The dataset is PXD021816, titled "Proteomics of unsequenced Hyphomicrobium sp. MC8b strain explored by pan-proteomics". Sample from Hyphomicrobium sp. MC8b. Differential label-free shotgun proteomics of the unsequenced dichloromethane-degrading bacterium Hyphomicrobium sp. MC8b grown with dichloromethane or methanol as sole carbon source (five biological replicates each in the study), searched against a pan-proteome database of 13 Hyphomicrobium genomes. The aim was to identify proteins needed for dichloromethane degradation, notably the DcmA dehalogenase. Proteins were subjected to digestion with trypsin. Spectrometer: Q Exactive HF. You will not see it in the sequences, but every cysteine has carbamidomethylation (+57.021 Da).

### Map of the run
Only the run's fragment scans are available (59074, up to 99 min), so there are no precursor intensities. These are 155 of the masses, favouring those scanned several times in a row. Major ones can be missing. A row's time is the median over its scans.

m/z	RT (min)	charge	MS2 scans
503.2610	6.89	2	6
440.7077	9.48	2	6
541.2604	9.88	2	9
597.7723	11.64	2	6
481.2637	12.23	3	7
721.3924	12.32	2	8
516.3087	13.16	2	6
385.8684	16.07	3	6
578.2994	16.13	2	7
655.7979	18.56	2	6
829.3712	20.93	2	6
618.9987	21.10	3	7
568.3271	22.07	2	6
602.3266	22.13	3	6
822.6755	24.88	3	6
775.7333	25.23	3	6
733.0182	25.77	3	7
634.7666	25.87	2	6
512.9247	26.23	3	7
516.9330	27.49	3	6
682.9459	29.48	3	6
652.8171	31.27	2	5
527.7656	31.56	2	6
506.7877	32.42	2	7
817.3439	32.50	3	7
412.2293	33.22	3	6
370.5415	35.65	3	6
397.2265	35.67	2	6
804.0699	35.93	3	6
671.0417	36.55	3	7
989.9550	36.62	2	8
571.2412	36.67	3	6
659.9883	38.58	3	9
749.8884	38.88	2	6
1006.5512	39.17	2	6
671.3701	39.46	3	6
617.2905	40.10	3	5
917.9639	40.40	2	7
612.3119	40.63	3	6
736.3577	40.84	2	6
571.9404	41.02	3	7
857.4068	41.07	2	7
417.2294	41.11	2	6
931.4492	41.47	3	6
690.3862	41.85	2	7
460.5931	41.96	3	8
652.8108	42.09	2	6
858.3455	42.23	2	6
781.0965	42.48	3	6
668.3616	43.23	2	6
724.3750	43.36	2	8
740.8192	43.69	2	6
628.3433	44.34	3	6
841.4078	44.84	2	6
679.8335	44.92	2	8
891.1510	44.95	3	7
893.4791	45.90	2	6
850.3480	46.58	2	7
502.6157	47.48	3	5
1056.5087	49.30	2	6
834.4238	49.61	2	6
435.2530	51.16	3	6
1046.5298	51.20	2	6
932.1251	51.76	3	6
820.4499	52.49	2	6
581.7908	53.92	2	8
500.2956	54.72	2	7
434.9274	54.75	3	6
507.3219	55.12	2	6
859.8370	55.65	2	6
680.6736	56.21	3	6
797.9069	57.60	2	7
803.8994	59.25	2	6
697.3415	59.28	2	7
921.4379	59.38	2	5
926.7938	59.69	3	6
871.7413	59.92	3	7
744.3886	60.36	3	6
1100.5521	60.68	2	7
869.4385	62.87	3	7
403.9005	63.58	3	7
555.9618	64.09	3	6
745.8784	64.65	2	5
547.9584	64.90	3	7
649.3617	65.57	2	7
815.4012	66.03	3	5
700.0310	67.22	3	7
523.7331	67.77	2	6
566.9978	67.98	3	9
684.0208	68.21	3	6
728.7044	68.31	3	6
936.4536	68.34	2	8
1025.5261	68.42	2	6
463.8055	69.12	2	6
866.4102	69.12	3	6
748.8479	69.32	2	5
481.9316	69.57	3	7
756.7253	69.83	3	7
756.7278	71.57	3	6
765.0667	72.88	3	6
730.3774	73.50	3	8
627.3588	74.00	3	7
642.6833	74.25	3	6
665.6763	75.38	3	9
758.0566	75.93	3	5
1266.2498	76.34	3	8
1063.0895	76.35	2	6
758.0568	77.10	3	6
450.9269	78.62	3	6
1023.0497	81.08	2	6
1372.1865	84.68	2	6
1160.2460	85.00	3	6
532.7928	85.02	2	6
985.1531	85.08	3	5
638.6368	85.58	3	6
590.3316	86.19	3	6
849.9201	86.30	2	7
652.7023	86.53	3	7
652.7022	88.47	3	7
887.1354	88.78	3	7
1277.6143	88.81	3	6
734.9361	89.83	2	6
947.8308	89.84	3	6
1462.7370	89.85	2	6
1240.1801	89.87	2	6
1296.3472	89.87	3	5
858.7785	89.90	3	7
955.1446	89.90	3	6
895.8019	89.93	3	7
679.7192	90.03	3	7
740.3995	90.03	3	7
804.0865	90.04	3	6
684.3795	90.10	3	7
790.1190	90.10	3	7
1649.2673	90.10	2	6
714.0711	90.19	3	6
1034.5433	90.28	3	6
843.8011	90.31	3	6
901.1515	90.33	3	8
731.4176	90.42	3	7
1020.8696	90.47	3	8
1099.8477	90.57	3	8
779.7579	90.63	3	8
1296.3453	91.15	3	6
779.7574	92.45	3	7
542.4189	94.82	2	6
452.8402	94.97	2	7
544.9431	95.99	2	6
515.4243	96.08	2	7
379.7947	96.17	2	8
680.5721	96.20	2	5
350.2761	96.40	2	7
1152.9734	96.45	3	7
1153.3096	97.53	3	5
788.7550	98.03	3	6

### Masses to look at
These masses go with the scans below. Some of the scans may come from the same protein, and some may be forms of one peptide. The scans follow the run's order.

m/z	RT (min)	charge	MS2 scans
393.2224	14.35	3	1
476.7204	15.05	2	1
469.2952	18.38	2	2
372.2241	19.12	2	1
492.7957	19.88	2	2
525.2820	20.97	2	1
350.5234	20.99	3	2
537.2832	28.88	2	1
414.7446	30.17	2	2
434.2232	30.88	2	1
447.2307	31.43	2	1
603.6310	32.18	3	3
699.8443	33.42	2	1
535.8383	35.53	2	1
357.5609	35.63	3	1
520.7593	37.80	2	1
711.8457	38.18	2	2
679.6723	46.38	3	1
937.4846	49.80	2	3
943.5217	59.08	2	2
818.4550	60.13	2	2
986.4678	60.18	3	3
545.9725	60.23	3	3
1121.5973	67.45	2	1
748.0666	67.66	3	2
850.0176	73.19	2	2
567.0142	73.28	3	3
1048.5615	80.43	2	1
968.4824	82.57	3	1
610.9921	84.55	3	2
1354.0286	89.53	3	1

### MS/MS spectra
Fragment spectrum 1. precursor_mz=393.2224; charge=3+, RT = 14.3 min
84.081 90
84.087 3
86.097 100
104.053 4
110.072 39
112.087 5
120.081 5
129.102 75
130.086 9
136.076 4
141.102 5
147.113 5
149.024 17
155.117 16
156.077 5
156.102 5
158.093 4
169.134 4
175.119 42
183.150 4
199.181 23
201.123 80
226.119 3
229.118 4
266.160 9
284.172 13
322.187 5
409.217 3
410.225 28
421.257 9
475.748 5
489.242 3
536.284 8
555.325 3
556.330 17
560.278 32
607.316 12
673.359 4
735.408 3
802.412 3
Annotated peaks: [(84.081, "K-17 immonium"), (104.053, "M immonium"), (112.087, "R-17 immonium"), (136.076, "Y immonium"), (158.093, "y1-17"), (175.119, "y1"), (410.225, "y6^2"), (475.748, "y7^2"), (555.325, "b5"), (802.412, "y6-17")]
Candidate: KVMPVEYRR (85%); else another sequence or form (15%)

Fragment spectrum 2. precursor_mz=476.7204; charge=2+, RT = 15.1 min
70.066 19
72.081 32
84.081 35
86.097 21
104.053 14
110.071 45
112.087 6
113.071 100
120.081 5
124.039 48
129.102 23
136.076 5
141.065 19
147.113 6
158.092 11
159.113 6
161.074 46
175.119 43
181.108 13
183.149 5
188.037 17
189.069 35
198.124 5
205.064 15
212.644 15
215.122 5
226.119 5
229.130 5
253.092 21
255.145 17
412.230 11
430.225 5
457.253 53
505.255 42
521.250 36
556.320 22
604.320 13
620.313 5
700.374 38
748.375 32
Annotated peaks: [(72.081, "V immonium"), (104.053, "M immonium"), (112.087, "R-17 immonium"), (141.065, "b2-64"), (158.092, "y1-17"), (175.119, "y1"), (205.064, "b2"), (229.130, "y2-17"), (430.225, "y4-18"), (505.255, "y5"), (604.320, "y6"), (748.375, "y8")]
Candidate: GM[Oxidation]GSVGAMAR (90%)

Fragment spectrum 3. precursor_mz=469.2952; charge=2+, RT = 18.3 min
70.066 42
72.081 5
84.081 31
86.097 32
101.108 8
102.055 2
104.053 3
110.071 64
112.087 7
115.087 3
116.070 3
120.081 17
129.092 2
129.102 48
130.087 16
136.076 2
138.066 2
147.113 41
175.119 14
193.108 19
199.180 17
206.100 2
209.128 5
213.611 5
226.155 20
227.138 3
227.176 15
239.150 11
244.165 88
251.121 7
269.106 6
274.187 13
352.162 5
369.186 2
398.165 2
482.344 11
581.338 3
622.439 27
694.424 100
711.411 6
Annotated peaks: [(70.066, "P immonium"), (72.081, "V immonium"), (84.081, "K-17 immonium"), (86.097, "L/I immonium"), (101.108, "K immonium"), (112.087, "R-17 immonium"), (129.102, "y1-18"), (130.087, "y1-17"), (147.113, "y1"), (199.180, "a2"), (226.155, "y2-18"), (227.138, "y2-17"), (227.176, "b2"), (244.165, "y2"), (369.186, "int. RPD"), (482.344, "b4"), (694.424, "b6"), (711.411, "y6")]
Candidate: LIVRPDPK (95%)

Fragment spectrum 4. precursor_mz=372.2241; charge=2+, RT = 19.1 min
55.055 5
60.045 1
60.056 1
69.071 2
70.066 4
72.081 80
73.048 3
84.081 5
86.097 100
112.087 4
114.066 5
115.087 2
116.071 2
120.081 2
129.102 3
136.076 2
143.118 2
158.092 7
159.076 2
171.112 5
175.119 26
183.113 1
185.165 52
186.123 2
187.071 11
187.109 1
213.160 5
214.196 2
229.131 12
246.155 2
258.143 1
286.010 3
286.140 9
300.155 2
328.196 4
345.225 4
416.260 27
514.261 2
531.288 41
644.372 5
Annotated peaks: [(72.081, "V immonium"), (86.097, "L/I immonium"), (112.087, "R-17 immonium"), (143.118, "int. AV-28"), (158.092, "y1-17"), (159.076, "int. DA-28"), (171.112, "int. AV"), (175.119, "y1"), (185.165, "a2"), (187.071, "int. DA"), (213.160, "b2"), (229.131, "y2-17"), (246.155, "y2"), (286.140, "int. DAV"), (300.155, "int. IDA"), (328.196, "y3-17"), (345.225, "y3"), (416.260, "y4"), (514.261, "y5-17"), (531.288, "y5"), (644.372, "y6")]
Candidate: VIDAVAR (99%)

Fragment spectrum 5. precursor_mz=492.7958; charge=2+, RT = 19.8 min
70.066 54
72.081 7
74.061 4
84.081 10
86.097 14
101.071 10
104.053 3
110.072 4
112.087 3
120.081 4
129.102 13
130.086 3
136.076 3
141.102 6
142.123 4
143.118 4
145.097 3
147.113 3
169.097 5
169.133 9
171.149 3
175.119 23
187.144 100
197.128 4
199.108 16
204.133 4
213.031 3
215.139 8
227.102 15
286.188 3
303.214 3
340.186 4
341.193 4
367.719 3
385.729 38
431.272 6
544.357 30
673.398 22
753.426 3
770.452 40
Annotated peaks: [(70.066, "P immonium"), (74.061, "a1"), (84.081, "K-17 immonium"), (86.097, "L/I immonium"), (101.071, "Q immonium"), (112.087, "R-17 immonium"), (175.119, "y1"), (187.144, "a2"), (197.128, "b2-18"), (199.108, "int. PE-28"), (215.139, "b2"), (227.102, "int. PE"), (286.188, "y2-17"), (303.214, "y2"), (340.186, "int. IPE"), (385.729, "y6^2"), (431.272, "y3"), (544.357, "y4"), (673.398, "y5"), (753.426, "y6-17"), (770.452, "y6")]
Candidate: TIPELQKR (99%)

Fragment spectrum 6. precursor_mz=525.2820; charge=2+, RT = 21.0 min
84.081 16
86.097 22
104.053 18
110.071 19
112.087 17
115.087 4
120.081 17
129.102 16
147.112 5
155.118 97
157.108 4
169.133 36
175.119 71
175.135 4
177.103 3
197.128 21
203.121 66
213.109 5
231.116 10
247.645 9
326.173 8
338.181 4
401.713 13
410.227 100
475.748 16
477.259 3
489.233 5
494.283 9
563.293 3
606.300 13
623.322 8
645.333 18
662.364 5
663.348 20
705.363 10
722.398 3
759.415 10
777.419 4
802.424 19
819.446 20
Relative to scan 1, the neutral mass is about 128.10 Da lighter. Recurring here: that scan's y1, y6^2 and y7^2.
Annotated peaks: [(104.053, "M immonium"), (112.087, "R-17 immonium"), (157.108, "y1-18"), (169.133, "int. PV-28"), (175.119, "y1"), (197.128, "int. PV"), (203.121, "a2"), (231.116, "b2"), (326.173, "int. PVE"), (401.713, "y6-17^2"), (410.227, "y6^2"), (475.748, "y7^2"), (477.259, "y3-17"), (489.233, "int. PVEY"), (494.283, "y3"), (606.300, "y4-17"), (623.322, "y4"), (645.333, "int. PVEYR"), (705.363, "y5-17"), (722.398, "y5"), (802.424, "y6-17"), (819.446, "y6")]
Candidate: VMPVEYRR (99%)

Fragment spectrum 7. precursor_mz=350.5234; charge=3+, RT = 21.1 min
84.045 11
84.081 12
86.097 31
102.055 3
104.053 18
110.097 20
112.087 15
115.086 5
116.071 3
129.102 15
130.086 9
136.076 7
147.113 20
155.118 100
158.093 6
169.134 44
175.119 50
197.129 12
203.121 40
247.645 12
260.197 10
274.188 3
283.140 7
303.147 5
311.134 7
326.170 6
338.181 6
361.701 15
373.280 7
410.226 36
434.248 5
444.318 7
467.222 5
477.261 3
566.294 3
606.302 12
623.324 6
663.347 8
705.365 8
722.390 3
The same neutral mass as scan 6, at another charge and at about the same time. Shared peaks include that scan's y1, y4, y5 and y6^2.
Annotated peaks: [(84.045, "E-18 immonium"), (102.055, "E immonium"), (104.053, "M immonium"), (112.087, "R-17 immonium"), (136.076, "Y immonium"), (158.093, "y1-17"), (175.119, "y1"), (203.121, "a2"), (247.645, "y3^2"), (326.170, "int. PVE"), (361.701, "y5^2"), (410.226, "y6^2"), (477.261, "y3-17"), (606.302, "y4-17"), (623.324, "y4"), (705.365, "y5-17"), (722.390, "y5")]
Candidate: VMPVEYRR (99%)

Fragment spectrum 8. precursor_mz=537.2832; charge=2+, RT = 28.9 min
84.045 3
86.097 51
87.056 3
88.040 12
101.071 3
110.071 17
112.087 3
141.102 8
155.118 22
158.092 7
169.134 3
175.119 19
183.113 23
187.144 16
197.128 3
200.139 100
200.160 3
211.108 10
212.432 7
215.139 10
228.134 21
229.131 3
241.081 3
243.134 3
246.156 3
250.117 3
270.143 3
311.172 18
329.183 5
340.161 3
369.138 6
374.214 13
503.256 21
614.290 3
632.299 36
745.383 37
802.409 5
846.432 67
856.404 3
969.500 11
Annotated peaks: [(84.045, "E-18 immonium"), (86.097, "L/I immonium"), (87.056, "a1"), (101.071, "Q immonium"), (112.087, "R-17 immonium"), (158.092, "y1-17"), (175.119, "y1"), (187.144, "int. LT-28"), (197.128, "int. LT-18"), (200.139, "a2"), (211.108, "b2-17"), (215.139, "int. LT"), (228.134, "b2"), (229.131, "y2-17"), (243.134, "int. IE"), (246.156, "y2"), (311.172, "b3-18"), (329.183, "b3"), (374.214, "y3"), (503.256, "y4"), (614.290, "y5-18"), (632.299, "y5"), (745.383, "y6"), (846.432, "y7")]
Candidate: NLTIEEQAR (99%)

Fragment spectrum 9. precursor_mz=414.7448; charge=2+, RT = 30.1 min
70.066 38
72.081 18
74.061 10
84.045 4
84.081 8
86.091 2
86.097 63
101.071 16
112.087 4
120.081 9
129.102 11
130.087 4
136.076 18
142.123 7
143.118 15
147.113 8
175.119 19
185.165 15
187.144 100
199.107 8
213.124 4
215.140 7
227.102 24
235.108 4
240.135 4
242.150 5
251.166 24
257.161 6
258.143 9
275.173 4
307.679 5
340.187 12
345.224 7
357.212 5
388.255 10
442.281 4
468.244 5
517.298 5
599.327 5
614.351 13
Against scan 5, the neutral mass is about 156.10 Da lighter. Shared peaks include that scan's b2. Shifted by that mass: scan 5's y2 to 147.113 (y1 here), y3 to 275.173 (y2 here), y4 to 388.255 (y3 here), y5 to 517.298 (y4 here), y6 to 614.351 (y5 here).
Annotated peaks: [(70.066, "P immonium"), (74.061, "a1"), (84.045, "E-18 immonium"), (84.081, "K-17 immonium"), (86.097, "L/I immonium"), (101.071, "Q immonium"), (129.102, "y1-18"), (130.087, "y1-17"), (147.113, "y1"), (187.144, "a2"), (199.107, "int. PE-28"), (215.140, "b2"), (227.102, "int. PE"), (242.150, "int. LQ"), (257.161, "y2-18"), (258.143, "y2-17"), (275.173, "y2"), (307.679, "y5^2"), (340.187, "int. IPE"), (388.255, "y3"), (468.244, "int. PELQ"), (517.298, "y4"), (614.351, "y5")]
Candidate: TIPELQK (98%)

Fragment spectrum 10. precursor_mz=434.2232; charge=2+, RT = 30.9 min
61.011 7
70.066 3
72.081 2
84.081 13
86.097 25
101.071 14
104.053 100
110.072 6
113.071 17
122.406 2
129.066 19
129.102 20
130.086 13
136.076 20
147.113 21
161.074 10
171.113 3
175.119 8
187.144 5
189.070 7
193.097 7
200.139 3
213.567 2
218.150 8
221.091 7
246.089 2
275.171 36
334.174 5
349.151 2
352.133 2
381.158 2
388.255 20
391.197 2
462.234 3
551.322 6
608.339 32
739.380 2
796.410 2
Annotated peaks: [(84.081, "K-17 immonium"), (86.097, "L/I immonium"), (101.071, "a2"), (104.053, "M immonium"), (129.066, "b2"), (129.102, "y1-18"), (130.086, "y1-17"), (136.076, "Y immonium"), (147.113, "y1"), (161.074, "int. GM-28"), (171.113, "int. LG"), (189.070, "int. GM"), (193.097, "int. GY-28"), (200.139, "y2-18"), (218.150, "y2"), (221.091, "int. GY"), (246.089, "int. GMG"), (275.171, "y3"), (334.174, "int. GYL"), (352.133, "int. MGY"), (388.255, "y4"), (391.197, "int. GYLG"), (551.322, "y5"), (608.339, "y6"), (739.380, "y7")]
Candidate: AGMGYLGAK (99%)

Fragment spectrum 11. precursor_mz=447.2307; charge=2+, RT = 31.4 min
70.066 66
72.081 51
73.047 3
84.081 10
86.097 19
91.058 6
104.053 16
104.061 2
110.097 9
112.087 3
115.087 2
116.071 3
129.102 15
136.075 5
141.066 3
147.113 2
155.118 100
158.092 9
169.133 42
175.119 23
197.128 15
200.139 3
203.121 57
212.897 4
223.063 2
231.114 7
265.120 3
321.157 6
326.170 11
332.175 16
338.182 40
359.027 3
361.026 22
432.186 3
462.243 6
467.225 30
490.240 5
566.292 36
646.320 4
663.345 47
Relative to scan 7, this peptide measures about 156.10 Da lighter. The peaks in common include that scan's y1. Moved by the same mass, divided by the ion's charge: scan 7's y4 to 467.225 (y3 here), y5 to 566.292 (y4 here), y6^2 to 332.175 (y5^2 here).
Annotated peaks: [(70.066, "P immonium"), (72.081, "V immonium"), (104.053, "M immonium"), (112.087, "R-17 immonium"), (136.075, "Y immonium"), (158.092, "y1-17"), (169.133, "int. PV-28"), (175.119, "y1"), (197.128, "int. PV"), (203.121, "a2"), (231.114, "b2"), (321.157, "y2-17"), (326.170, "int. PVE"), (332.175, "y5^2"), (338.182, "y2"), (467.225, "y3"), (566.292, "y4"), (646.320, "y5-17"), (663.345, "y5")]
Candidate: VMPVEYR (99%)

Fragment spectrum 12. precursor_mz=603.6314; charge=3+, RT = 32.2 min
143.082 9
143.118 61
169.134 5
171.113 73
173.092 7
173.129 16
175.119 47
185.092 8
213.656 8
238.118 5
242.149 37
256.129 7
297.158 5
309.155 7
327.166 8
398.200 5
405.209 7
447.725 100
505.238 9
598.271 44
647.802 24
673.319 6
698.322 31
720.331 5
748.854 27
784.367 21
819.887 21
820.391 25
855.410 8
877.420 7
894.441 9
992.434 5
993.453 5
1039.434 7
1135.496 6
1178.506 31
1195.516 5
Annotated peaks: [(143.082, "int. AA"), (143.118, "a2"), (171.113, "b2"), (173.092, "int. AT"), (175.119, "y1"), (242.149, "b3"), (405.209, "y3"), (447.725, "y7^2"), (505.238, "y8^2"), (598.271, "y10^2"), (647.802, "y11^2"), (673.319, "y5-17"), (698.322, "y12^2"), (748.854, "y13^2"), (784.367, "y14^2"), (819.887, "y15^2"), (820.391, "y6-17"), (855.410, "y16^2"), (877.420, "y7-17"), (894.441, "y7"), (992.434, "y8-17"), (1178.506, "y10-17")]
Candidate: VAAATTVGEDGFERTER (99%)

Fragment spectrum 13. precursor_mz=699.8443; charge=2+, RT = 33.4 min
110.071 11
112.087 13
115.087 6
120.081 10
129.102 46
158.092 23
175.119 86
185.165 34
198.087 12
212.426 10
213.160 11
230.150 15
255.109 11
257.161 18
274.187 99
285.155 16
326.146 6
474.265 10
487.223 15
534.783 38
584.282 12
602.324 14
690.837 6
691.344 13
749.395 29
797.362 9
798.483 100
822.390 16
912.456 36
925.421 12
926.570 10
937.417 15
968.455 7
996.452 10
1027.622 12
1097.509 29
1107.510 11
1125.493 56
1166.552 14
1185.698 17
Annotated peaks: [(112.087, "R-17 immonium"), (120.081, "F immonium"), (158.092, "y1-17"), (175.119, "y1"), (198.087, "b3-18"), (257.161, "y2-17"), (274.187, "y2"), (474.265, "y4"), (487.223, "b5"), (534.783, "y8^2"), (602.324, "y5"), (690.837, "precursor-18^2"), (749.395, "y6"), (797.362, "b7"), (912.456, "y7"), (925.421, "b8"), (968.455, "a9"), (996.452, "b9"), (1125.493, "b10"), (1166.552, "y9-17")]
Candidate: GSADRYFQAEVR (99%)

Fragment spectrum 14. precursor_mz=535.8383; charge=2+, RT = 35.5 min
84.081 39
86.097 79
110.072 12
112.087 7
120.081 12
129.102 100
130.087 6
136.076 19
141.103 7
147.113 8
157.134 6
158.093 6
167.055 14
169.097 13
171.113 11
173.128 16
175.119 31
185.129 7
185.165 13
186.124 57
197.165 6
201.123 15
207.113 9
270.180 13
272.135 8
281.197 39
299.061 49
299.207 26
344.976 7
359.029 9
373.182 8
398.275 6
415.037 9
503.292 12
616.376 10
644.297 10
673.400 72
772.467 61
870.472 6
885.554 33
Annotated peaks: [(84.081, "K-17 immonium"), (86.097, "L/I immonium"), (112.087, "R-17 immonium"), (158.093, "y1-17"), (169.097, "b2-17"), (171.113, "int. GI"), (175.119, "y1"), (186.124, "b2"), (270.180, "int. LVG"), (272.135, "y2-17"), (281.197, "b3-18"), (299.207, "b3"), (373.182, "y3-17"), (398.275, "b4"), (503.292, "y4"), (616.376, "y5"), (673.400, "y6"), (772.467, "y7"), (885.554, "y8")]
Candidate: GKLVGILTNR (99%)

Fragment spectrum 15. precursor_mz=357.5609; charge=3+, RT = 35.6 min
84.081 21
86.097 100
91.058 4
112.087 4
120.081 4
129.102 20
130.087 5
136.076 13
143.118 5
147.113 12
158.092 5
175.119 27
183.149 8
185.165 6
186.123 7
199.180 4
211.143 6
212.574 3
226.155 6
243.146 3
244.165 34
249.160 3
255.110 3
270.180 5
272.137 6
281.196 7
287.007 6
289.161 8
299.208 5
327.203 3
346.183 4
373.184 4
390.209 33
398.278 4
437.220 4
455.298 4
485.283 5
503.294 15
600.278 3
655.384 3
The same neutral mass as scan 14, at another charge and at about the same time. Recurring here: that scan's b2, b3, b4, y1 and y4.
Annotated peaks: [(84.081, "K-17 immonium"), (86.097, "L/I immonium"), (112.087, "R-17 immonium"), (158.092, "y1-17"), (175.119, "y1"), (186.123, "b2"), (243.146, "y4-18^2"), (270.180, "int. LVG"), (272.137, "y2-17"), (281.196, "b3-18"), (289.161, "y2"), (299.208, "b3"), (373.184, "y3-17"), (390.209, "y3"), (398.278, "b4"), (455.298, "b5"), (485.283, "y4-18"), (503.294, "y4"), (655.384, "y6-18")]
Candidate: GKLVGILTNR (99%)

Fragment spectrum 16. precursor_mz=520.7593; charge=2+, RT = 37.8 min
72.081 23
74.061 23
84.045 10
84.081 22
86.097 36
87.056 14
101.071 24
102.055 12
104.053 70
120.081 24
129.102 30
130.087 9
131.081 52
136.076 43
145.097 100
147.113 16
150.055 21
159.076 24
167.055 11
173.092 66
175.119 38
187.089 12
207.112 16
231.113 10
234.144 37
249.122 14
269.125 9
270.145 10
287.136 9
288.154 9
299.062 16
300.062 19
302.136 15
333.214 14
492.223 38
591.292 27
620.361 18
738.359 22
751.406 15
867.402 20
Annotated peaks: none made
Candidate: unassigned
Some peaks fit a peptide that may have been co-isolated: TAEFVGMER [z=2] - b2 173.092, y1 175.119, b3 302.136, y4 492.223, y5 591.292, y6 738.359, y7 867.402

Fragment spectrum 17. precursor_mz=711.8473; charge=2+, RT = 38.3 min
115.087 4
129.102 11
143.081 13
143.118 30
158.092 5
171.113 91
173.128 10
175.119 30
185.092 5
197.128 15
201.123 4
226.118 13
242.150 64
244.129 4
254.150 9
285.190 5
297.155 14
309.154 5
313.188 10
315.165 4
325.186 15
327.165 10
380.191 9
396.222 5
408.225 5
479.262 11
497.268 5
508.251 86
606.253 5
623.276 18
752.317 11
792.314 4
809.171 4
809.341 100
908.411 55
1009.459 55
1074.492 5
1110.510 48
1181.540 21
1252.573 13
Against scan 12, this peptide measures about 386.19 Da lighter. Shared peaks include that scan's b2, b3 and y1. Moved by the same mass: that scan's y7 to 508.251 (y4 here).
Annotated peaks: [(115.087, "int. AA-28"), (143.081, "int. AA"), (143.118, "a2"), (158.092, "y1-17"), (171.113, "b2"), (173.128, "int. TV-28"), (175.119, "y1"), (201.123, "int. TV"), (226.118, "int. AAT-18"), (242.150, "b3"), (244.129, "int. AAT"), (285.190, "a4"), (313.188, "b4"), (315.165, "int. AAAT"), (396.222, "b5-18"), (497.268, "b6-18"), (508.251, "y4"), (606.253, "y5-17"), (623.276, "y5"), (752.317, "y6"), (792.314, "y7-17"), (809.341, "y7"), (908.411, "y8"), (1009.459, "y9"), (1110.510, "y10"), (1181.540, "y11"), (1252.573, "y12")]
Candidate: VAAATTVGEDGFER (99%)

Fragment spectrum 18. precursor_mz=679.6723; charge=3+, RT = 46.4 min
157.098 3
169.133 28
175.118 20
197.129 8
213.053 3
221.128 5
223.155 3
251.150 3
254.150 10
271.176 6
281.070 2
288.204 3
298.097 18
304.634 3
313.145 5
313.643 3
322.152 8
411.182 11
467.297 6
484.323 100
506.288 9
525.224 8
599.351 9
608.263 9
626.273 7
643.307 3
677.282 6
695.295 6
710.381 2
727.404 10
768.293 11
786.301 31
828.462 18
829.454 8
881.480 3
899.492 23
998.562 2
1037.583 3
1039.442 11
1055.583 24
Annotated peaks: [(157.098, "int. VG"), (169.133, "int. PV-28"), (175.118, "y1"), (197.129, "int. PV"), (223.155, "int. HL-28"), (251.150, "int. HL"), (254.150, "int. PVG"), (271.176, "y2-17"), (288.204, "y2"), (298.097, "b2"), (304.634, "b5-18^2"), (313.643, "b5^2"), (411.182, "b3"), (467.297, "y4-17"), (484.323, "y4"), (525.224, "b4"), (599.351, "y5"), (608.263, "b5-18"), (626.273, "b5"), (710.381, "y6-17"), (727.404, "y6"), (768.293, "b6-18"), (786.301, "b6"), (828.462, "y7"), (881.480, "y8-18"), (899.492, "y8"), (998.562, "y9"), (1037.583, "y10-18"), (1039.442, "b9"), (1055.583, "y10")]
Candidate: CHLNTCPVGVATQDPVLR (99%)

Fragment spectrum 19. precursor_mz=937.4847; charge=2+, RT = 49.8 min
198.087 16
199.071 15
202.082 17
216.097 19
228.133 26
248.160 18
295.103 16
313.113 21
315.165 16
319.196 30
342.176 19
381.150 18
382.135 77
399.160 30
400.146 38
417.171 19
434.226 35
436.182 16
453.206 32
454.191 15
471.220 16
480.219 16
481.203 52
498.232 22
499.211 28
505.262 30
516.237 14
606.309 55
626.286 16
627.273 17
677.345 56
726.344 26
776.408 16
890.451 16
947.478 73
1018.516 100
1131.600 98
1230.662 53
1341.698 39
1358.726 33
Annotated peaks: [(198.087, "b2-18"), (199.071, "b2-17"), (202.082, "int. SN"), (216.097, "b2"), (228.133, "int. VQ"), (248.160, "y2"), (313.113, "b3-17"), (315.165, "int. SVQ"), (319.196, "y3"), (342.176, "int. AGNV"), (399.160, "b4-18"), (400.146, "b4-17"), (417.171, "b4"), (434.226, "y4"), (498.232, "b5-18"), (499.211, "b5-17"), (505.262, "y5"), (516.237, "b5"), (606.309, "y6"), (626.286, "b6-18"), (627.273, "b6-17"), (677.345, "y7"), (726.344, "b7-17"), (776.408, "y8"), (890.451, "y9"), (947.478, "y10"), (1018.516, "y11"), (1131.600, "y12"), (1230.662, "y13"), (1341.698, "y14-17"), (1358.726, "y14")]
Candidate: QSNSVQVIAGNVATADATK (99%)

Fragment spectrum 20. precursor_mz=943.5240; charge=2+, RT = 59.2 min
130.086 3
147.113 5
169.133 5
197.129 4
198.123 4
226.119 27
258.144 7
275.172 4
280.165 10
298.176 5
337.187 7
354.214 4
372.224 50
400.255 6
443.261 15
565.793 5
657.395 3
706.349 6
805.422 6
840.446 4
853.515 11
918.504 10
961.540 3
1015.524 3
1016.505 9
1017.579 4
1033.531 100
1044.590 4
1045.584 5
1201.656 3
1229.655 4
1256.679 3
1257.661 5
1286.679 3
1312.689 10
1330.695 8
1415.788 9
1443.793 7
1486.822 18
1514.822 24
Annotated peaks: [(130.086, "y1-17"), (147.113, "y1"), (169.133, "int. PV-28"), (197.129, "int. PV"), (198.123, "int. PQ-28"), (226.119, "int. PQ"), (258.144, "y2-17"), (275.172, "y2"), (280.165, "int. PVT-18"), (298.176, "int. PVT"), (354.214, "y3-18"), (372.224, "y3"), (443.261, "y4"), (565.793, "b10^2"), (657.395, "y6"), (706.349, "b6"), (805.422, "b7"), (853.515, "y8"), (918.504, "b8"), (1015.524, "b9-18"), (1016.505, "b9-17"), (1033.531, "b9"), (1201.656, "a11"), (1229.655, "b11"), (1312.689, "b12-18"), (1330.695, "b12"), (1415.788, "a13"), (1443.793, "b13"), (1486.822, "a14"), (1514.822, "b14")]
Candidate: RYESGIVLDPVTIAPQK (99%)

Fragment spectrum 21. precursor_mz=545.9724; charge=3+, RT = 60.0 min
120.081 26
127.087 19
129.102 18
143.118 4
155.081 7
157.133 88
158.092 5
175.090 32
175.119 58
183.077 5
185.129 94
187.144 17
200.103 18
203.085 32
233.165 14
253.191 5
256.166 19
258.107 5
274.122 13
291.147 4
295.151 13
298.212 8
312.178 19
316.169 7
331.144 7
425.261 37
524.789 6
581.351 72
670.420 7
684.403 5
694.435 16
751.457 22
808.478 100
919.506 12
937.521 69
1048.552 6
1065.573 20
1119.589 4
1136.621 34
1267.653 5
Annotated peaks: [(157.133, "a2"), (158.092, "y1-17"), (175.090, "int. AM-28"), (175.119, "y1"), (185.129, "b2"), (200.103, "int. AQ"), (203.085, "int. AM"), (256.166, "int. AIA"), (258.107, "int. QE"), (274.122, "int. AMA"), (295.151, "y2-17"), (298.212, "b3"), (312.178, "y2"), (316.169, "int. IAM"), (331.144, "int. MAQ"), (425.261, "y3"), (581.351, "y5"), (694.435, "y6"), (751.457, "y7"), (808.478, "y8"), (919.506, "y9-18"), (937.521, "y9"), (1048.552, "y10-17"), (1065.573, "y10"), (1119.589, "y11-17"), (1136.621, "y11"), (1267.653, "y12")]
Candidate: LAIAMAQEGGIGVIHR (99%)

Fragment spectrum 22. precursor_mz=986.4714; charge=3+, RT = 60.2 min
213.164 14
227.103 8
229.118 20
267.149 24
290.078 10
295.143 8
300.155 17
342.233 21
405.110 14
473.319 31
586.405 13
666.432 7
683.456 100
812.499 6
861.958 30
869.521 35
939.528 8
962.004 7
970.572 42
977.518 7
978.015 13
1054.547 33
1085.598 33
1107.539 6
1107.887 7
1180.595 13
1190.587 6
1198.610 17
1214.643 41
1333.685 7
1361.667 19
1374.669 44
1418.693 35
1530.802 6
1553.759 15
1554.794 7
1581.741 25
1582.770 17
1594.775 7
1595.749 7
Annotated peaks: [(227.103, "int. EP"), (229.118, "b2"), (290.078, "int. CE"), (300.155, "b3"), (342.233, "y6^2"), (405.110, "int. CED"), (473.319, "y4"), (586.405, "y5"), (666.432, "y6-17"), (683.456, "y6"), (812.499, "y7"), (869.521, "y8"), (970.572, "y9"), (1085.598, "y10"), (1180.595, "b12-18"), (1198.610, "b12"), (1214.643, "y11"), (1361.667, "b13"), (1374.669, "y12"), (1418.693, "b14"), (1553.759, "a15"), (1581.741, "b15")]
Candidate: IDAAVGRIEDGTYGYCEDTGEPIGLKR isolated at M+2 (90%)

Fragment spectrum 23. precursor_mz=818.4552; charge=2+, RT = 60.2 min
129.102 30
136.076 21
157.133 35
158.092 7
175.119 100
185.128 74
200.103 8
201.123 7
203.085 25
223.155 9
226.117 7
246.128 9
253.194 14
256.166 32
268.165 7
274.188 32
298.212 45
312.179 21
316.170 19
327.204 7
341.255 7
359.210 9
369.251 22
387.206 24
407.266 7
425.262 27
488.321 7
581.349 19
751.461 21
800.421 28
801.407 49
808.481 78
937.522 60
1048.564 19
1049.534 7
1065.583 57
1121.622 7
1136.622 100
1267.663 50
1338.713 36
The same neutral mass as scan 21, at another charge and at about the same time. The peaks in common include that scan's y3, y5, y7, y8, y9, y10, y11 and y12.
Annotated peaks: [(157.133, "a2"), (158.092, "y1-17"), (175.119, "y1"), (185.128, "b2"), (200.103, "int. AQ"), (203.085, "int. AM"), (256.166, "int. AIA"), (298.212, "b3"), (312.179, "y2"), (316.170, "int. IAM"), (327.204, "int. GIGV"), (341.255, "a4"), (369.251, "b4"), (387.206, "int. AIAM"), (425.262, "y3"), (581.349, "y5"), (751.461, "y7"), (808.481, "y8"), (937.522, "y9"), (1048.564, "y10-17"), (1065.583, "y10"), (1136.622, "y11"), (1267.663, "y12"), (1338.713, "y13")]
Candidate: LAIAMAQEGGIGVIHR (99%)

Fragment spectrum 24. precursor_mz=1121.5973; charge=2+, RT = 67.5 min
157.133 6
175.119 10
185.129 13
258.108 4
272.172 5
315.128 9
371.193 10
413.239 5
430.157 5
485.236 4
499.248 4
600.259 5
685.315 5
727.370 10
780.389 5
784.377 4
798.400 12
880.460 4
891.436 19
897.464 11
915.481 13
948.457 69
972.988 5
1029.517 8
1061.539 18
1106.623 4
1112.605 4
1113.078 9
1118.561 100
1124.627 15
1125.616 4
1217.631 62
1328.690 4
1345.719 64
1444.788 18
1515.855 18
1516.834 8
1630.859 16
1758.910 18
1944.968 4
Annotated peaks: [(157.133, "a2"), (175.119, "y1"), (185.129, "b2"), (258.108, "int. ADA"), (315.128, "int. DAGA"), (413.239, "b4"), (727.370, "b8"), (780.389, "b9-18"), (798.400, "b9"), (891.436, "y8"), (897.464, "b10"), (915.481, "y19^2"), (948.457, "y9"), (972.988, "y20^2"), (1029.517, "y21^2"), (1061.539, "y10"), (1106.623, "b12-18"), (1112.605, "precursor-18^2"), (1113.078, "precursor-17^2"), (1118.561, "y11"), (1124.627, "b12"), (1217.631, "y12"), (1328.690, "y13-17"), (1345.719, "y13"), (1444.788, "y14"), (1515.855, "y15"), (1630.859, "y16"), (1758.910, "y18"), (1944.968, "y20")]
Candidate: ALIDAGADAVKVGIGPGSICTTR (99%)

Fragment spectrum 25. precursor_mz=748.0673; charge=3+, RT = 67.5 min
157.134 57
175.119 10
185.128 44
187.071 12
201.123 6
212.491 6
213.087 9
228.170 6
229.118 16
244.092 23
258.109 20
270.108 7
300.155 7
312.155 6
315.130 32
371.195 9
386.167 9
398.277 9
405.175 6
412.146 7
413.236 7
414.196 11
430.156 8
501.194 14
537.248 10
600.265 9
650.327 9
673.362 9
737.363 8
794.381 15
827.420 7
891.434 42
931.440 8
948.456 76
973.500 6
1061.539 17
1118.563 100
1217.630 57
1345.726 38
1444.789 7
Same neutral mass as scan 24, at another charge and at about the same time. Recurring here: that scan's y1, y8, y9, y10, y11, y12, y13 and y14.
Annotated peaks: [(157.134, "a2"), (175.119, "y1"), (185.128, "b2"), (187.071, "int. DA"), (201.123, "int. SI"), (228.170, "int. VK"), (229.118, "int. ID"), (244.092, "int. DAG"), (258.109, "int. ADA"), (300.155, "int. IDA"), (315.130, "int. DAGA"), (398.277, "int. AVKV"), (413.236, "b4"), (537.248, "y4"), (650.327, "y5"), (673.362, "y13^2"), (737.363, "y6"), (794.381, "y7"), (891.434, "y8"), (931.440, "y9-17"), (948.456, "y9"), (1061.539, "y10"), (1118.563, "y11"), (1217.630, "y12"), (1345.726, "y13"), (1444.789, "y14")]
Candidate: ALIDAGADAVKVGIGPGSICTTR (99%)

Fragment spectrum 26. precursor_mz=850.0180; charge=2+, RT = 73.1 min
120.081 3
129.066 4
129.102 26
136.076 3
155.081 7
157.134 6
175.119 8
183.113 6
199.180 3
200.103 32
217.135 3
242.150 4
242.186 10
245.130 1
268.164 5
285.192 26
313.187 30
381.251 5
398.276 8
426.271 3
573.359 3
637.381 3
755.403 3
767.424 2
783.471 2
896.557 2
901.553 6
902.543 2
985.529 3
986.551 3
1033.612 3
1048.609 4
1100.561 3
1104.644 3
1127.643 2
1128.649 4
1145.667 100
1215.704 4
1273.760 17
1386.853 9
Annotated peaks: [(120.081, "F immonium"), (129.066, "b2"), (175.119, "y1"), (200.103, "b3"), (217.135, "int. PF-28"), (242.150, "int. QL"), (242.186, "int. LK"), (245.130, "int. PF"), (285.192, "a4"), (313.187, "b4"), (398.276, "a5"), (426.271, "b5"), (637.381, "y11^2"), (901.553, "y8"), (1048.609, "y9"), (1128.649, "y10-17"), (1145.667, "y10"), (1273.760, "y11"), (1386.853, "y12")]
Candidate: GAAILKPFSQLTVVVR (99%)

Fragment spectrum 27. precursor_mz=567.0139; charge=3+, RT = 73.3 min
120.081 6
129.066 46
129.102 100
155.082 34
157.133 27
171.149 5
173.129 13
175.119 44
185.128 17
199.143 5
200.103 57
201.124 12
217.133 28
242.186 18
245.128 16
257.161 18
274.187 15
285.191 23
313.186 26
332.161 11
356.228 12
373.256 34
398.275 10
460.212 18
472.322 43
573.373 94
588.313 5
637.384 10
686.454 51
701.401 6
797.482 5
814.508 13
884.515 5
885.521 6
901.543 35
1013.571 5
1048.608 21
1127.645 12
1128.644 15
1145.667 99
The same neutral mass as scan 26, at another charge and at about the same time. Shared peaks include that scan's b2, b3, b4, y1, y8, y9, y10 and y11^2.
Annotated peaks: [(120.081, "F immonium"), (129.066, "b2"), (157.133, "int. AI-28"), (171.149, "int. VV-28"), (173.129, "int. TV-28"), (175.119, "y1"), (185.128, "int. AI"), (199.143, "int. VV"), (200.103, "b3"), (201.124, "int. TV"), (217.133, "int. PF-28"), (242.186, "int. LK"), (245.128, "int. PF"), (257.161, "y2-17"), (274.187, "y2"), (285.191, "a4"), (313.186, "b4"), (332.161, "int. PFS"), (356.228, "y3-17"), (373.256, "y3"), (472.322, "y4"), (573.373, "y5"), (637.384, "y11^2"), (686.454, "y6"), (797.482, "y7-17"), (814.508, "y7"), (884.515, "y8-17"), (885.521, "b9"), (901.543, "y8"), (1013.571, "b10"), (1048.608, "y9"), (1127.645, "y10-18"), (1128.644, "y10-17"), (1145.667, "y10")]
Candidate: GAAILKPFSQLTVVVR (99%)

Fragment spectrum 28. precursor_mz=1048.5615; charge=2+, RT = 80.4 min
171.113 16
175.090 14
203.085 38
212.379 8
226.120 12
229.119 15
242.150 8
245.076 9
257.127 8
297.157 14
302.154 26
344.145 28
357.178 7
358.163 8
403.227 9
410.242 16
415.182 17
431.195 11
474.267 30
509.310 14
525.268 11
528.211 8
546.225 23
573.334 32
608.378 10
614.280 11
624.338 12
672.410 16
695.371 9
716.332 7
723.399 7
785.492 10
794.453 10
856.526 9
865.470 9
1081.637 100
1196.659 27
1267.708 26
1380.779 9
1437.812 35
Annotated peaks: [(171.113, "int. AV"), (175.090, "a2"), (203.085, "b2"), (226.120, "int. PQ"), (229.119, "int. VE"), (242.150, "int. GLA"), (245.076, "int. ED"), (297.157, "int. PQA"), (302.154, "b3"), (344.145, "int. VED"), (357.178, "int. GLAD"), (358.163, "int. EDI"), (403.227, "y4"), (410.242, "int. PQAL"), (415.182, "int. AVED"), (431.195, "b4"), (474.267, "y5"), (509.310, "int. PQALV"), (528.211, "b5-18"), (546.225, "b5"), (573.334, "y6"), (608.378, "int. PQALVV"), (672.410, "y7"), (716.332, "b7"), (785.492, "y8"), (856.526, "y9"), (1081.637, "y11"), (1196.659, "y12"), (1267.708, "y13"), (1380.779, "y14"), (1437.812, "y15")]
Candidate: MAVEDIGLADPQALVVANAAK (99%)

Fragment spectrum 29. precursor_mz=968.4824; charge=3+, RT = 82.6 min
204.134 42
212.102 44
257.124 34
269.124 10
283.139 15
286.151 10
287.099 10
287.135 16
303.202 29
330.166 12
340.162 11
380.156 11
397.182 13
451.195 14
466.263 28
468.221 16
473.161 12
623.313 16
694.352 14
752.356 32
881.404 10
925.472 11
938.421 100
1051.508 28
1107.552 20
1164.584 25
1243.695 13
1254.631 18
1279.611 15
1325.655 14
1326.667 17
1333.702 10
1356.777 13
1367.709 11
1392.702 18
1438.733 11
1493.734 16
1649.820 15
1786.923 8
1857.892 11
Annotated peaks: none made
Candidate: no peptide assigned

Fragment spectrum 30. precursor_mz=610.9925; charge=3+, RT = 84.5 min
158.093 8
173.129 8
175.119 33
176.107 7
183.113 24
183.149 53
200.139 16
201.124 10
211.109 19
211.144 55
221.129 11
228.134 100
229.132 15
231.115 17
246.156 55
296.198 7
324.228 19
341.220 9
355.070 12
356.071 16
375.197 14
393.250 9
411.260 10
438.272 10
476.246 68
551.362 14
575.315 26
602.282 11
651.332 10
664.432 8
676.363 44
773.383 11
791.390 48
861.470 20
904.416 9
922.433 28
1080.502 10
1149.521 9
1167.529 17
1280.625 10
Annotated peaks: [(158.093, "y1-17"), (173.129, "int. LS-28"), (175.119, "y1"), (183.113, "int. LS-18"), (183.149, "int. IP-28"), (200.139, "a2"), (201.124, "int. LS"), (211.109, "b2-17"), (211.144, "int. IP"), (228.134, "b2"), (229.132, "y2-17"), (246.156, "y2"), (324.228, "int. IPL"), (341.220, "b3"), (375.197, "y3"), (411.260, "int. PLLS"), (438.272, "b4"), (476.246, "y4"), (551.362, "b5"), (575.315, "y5"), (664.432, "b6"), (676.363, "y6"), (773.383, "y7-18"), (791.390, "y7"), (904.416, "y8-18"), (922.433, "y8"), (1080.502, "y10"), (1149.521, "y11-18"), (1167.529, "y11"), (1280.625, "y12")]
Candidate: LNIPLLSSAMDTVTEAR (99%)

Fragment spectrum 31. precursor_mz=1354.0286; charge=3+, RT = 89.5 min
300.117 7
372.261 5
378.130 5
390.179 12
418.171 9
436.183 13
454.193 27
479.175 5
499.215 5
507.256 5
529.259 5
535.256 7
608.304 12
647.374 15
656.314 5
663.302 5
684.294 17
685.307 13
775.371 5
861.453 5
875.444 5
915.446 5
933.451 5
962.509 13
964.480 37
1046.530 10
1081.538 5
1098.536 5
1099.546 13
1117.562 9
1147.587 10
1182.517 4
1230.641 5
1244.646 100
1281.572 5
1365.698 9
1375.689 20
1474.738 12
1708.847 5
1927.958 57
Annotated peaks: none made
Candidate: no confident match

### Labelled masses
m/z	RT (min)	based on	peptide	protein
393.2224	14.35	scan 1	KVMPVEYRR	Glutamate synthase [NADPH] large chain (A0A1I7MWJ5)
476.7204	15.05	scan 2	GM[Oxidation]GSVGAMAR	guaB
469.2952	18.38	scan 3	LIVRPDPK	Glutamate synthase [NADPH] large chain (A0A1I7MWJ5)
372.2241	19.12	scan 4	VIDAVAR	a variant or close relative of guaB
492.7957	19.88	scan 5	TIPELQKR	guaB
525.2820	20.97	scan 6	VMPVEYRR	Glutamate synthase [NADPH] large chain (A0A1I7MWJ5)
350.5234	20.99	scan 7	VMPVEYRR	Glutamate synthase [NADPH] large chain (A0A1I7MWJ5)
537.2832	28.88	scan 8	NLTIEEQAR	guaB
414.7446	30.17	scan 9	TIPELQK	guaB
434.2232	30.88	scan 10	AGMGYLGAK	guaB
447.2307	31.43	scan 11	VMPVEYR	Glutamate synthase [NADPH] large chain (A0A1I7MWJ5)
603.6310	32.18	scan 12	VAAATTVGEDGFERTER	guaB
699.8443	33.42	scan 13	GSADRYFQAEVR	guaB
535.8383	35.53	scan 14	GKLVGILTNR	guaB
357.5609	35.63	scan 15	GKLVGILTNR	guaB
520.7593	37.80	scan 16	unassigned	-
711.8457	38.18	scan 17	VAAATTVGEDGFER	guaB
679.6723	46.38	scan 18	CHLNTCPVGVATQDPVLR	Glutamate synthase [NADPH] large chain (A0A1I7MWJ5)
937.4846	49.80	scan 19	QSNSVQVIAGNVATADATK	guaB
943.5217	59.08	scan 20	RYESGIVLDPVTIAPQK	guaB
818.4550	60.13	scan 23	LAIAMAQEGGIGVIHR	guaB
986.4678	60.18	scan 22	IDAAVGRIEDGTYGYCEDTGEPIGLKR isolated at M+2	-
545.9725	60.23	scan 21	LAIAMAQEGGIGVIHR	guaB
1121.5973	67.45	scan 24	ALIDAGADAVKVGIGPGSICTTR	a variant or close relative of guaB
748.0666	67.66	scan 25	ALIDAGADAVKVGIGPGSICTTR	a variant or close relative of guaB
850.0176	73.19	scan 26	GAAILKPFSQLTVVVR	-
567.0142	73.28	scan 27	GAAILKPFSQLTVVVR	-
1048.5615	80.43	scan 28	MAVEDIGLADPQALVVANAAK	-
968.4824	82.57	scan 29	unassigned	-
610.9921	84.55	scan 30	LNIPLLSSAMDTVTEAR	guaB
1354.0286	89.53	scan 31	unassigned	-

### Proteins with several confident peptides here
- Scans 1, 3, 6, 7, 11 and 18: 5 peptides of Glutamate synthase [NADPH] large chain (SAMN04488557_0569, A0A1I7MWJ5, Hyphomicrobium facile). These scans cover residues 1168-1185, 1367-1374 and 1545-1553 of its 1576 residues.
- Scans 2, 4, 5, 8, 9, 10, 12, 13, 14, 15, 17, 19, 20, 21, 23, 24, 25 and 30: 15 peptides of Inosine-5'-monophosphate dehydrogenase (guaB, A0A1I7NJT1, Hyphomicrobium facile) or of its close relatives.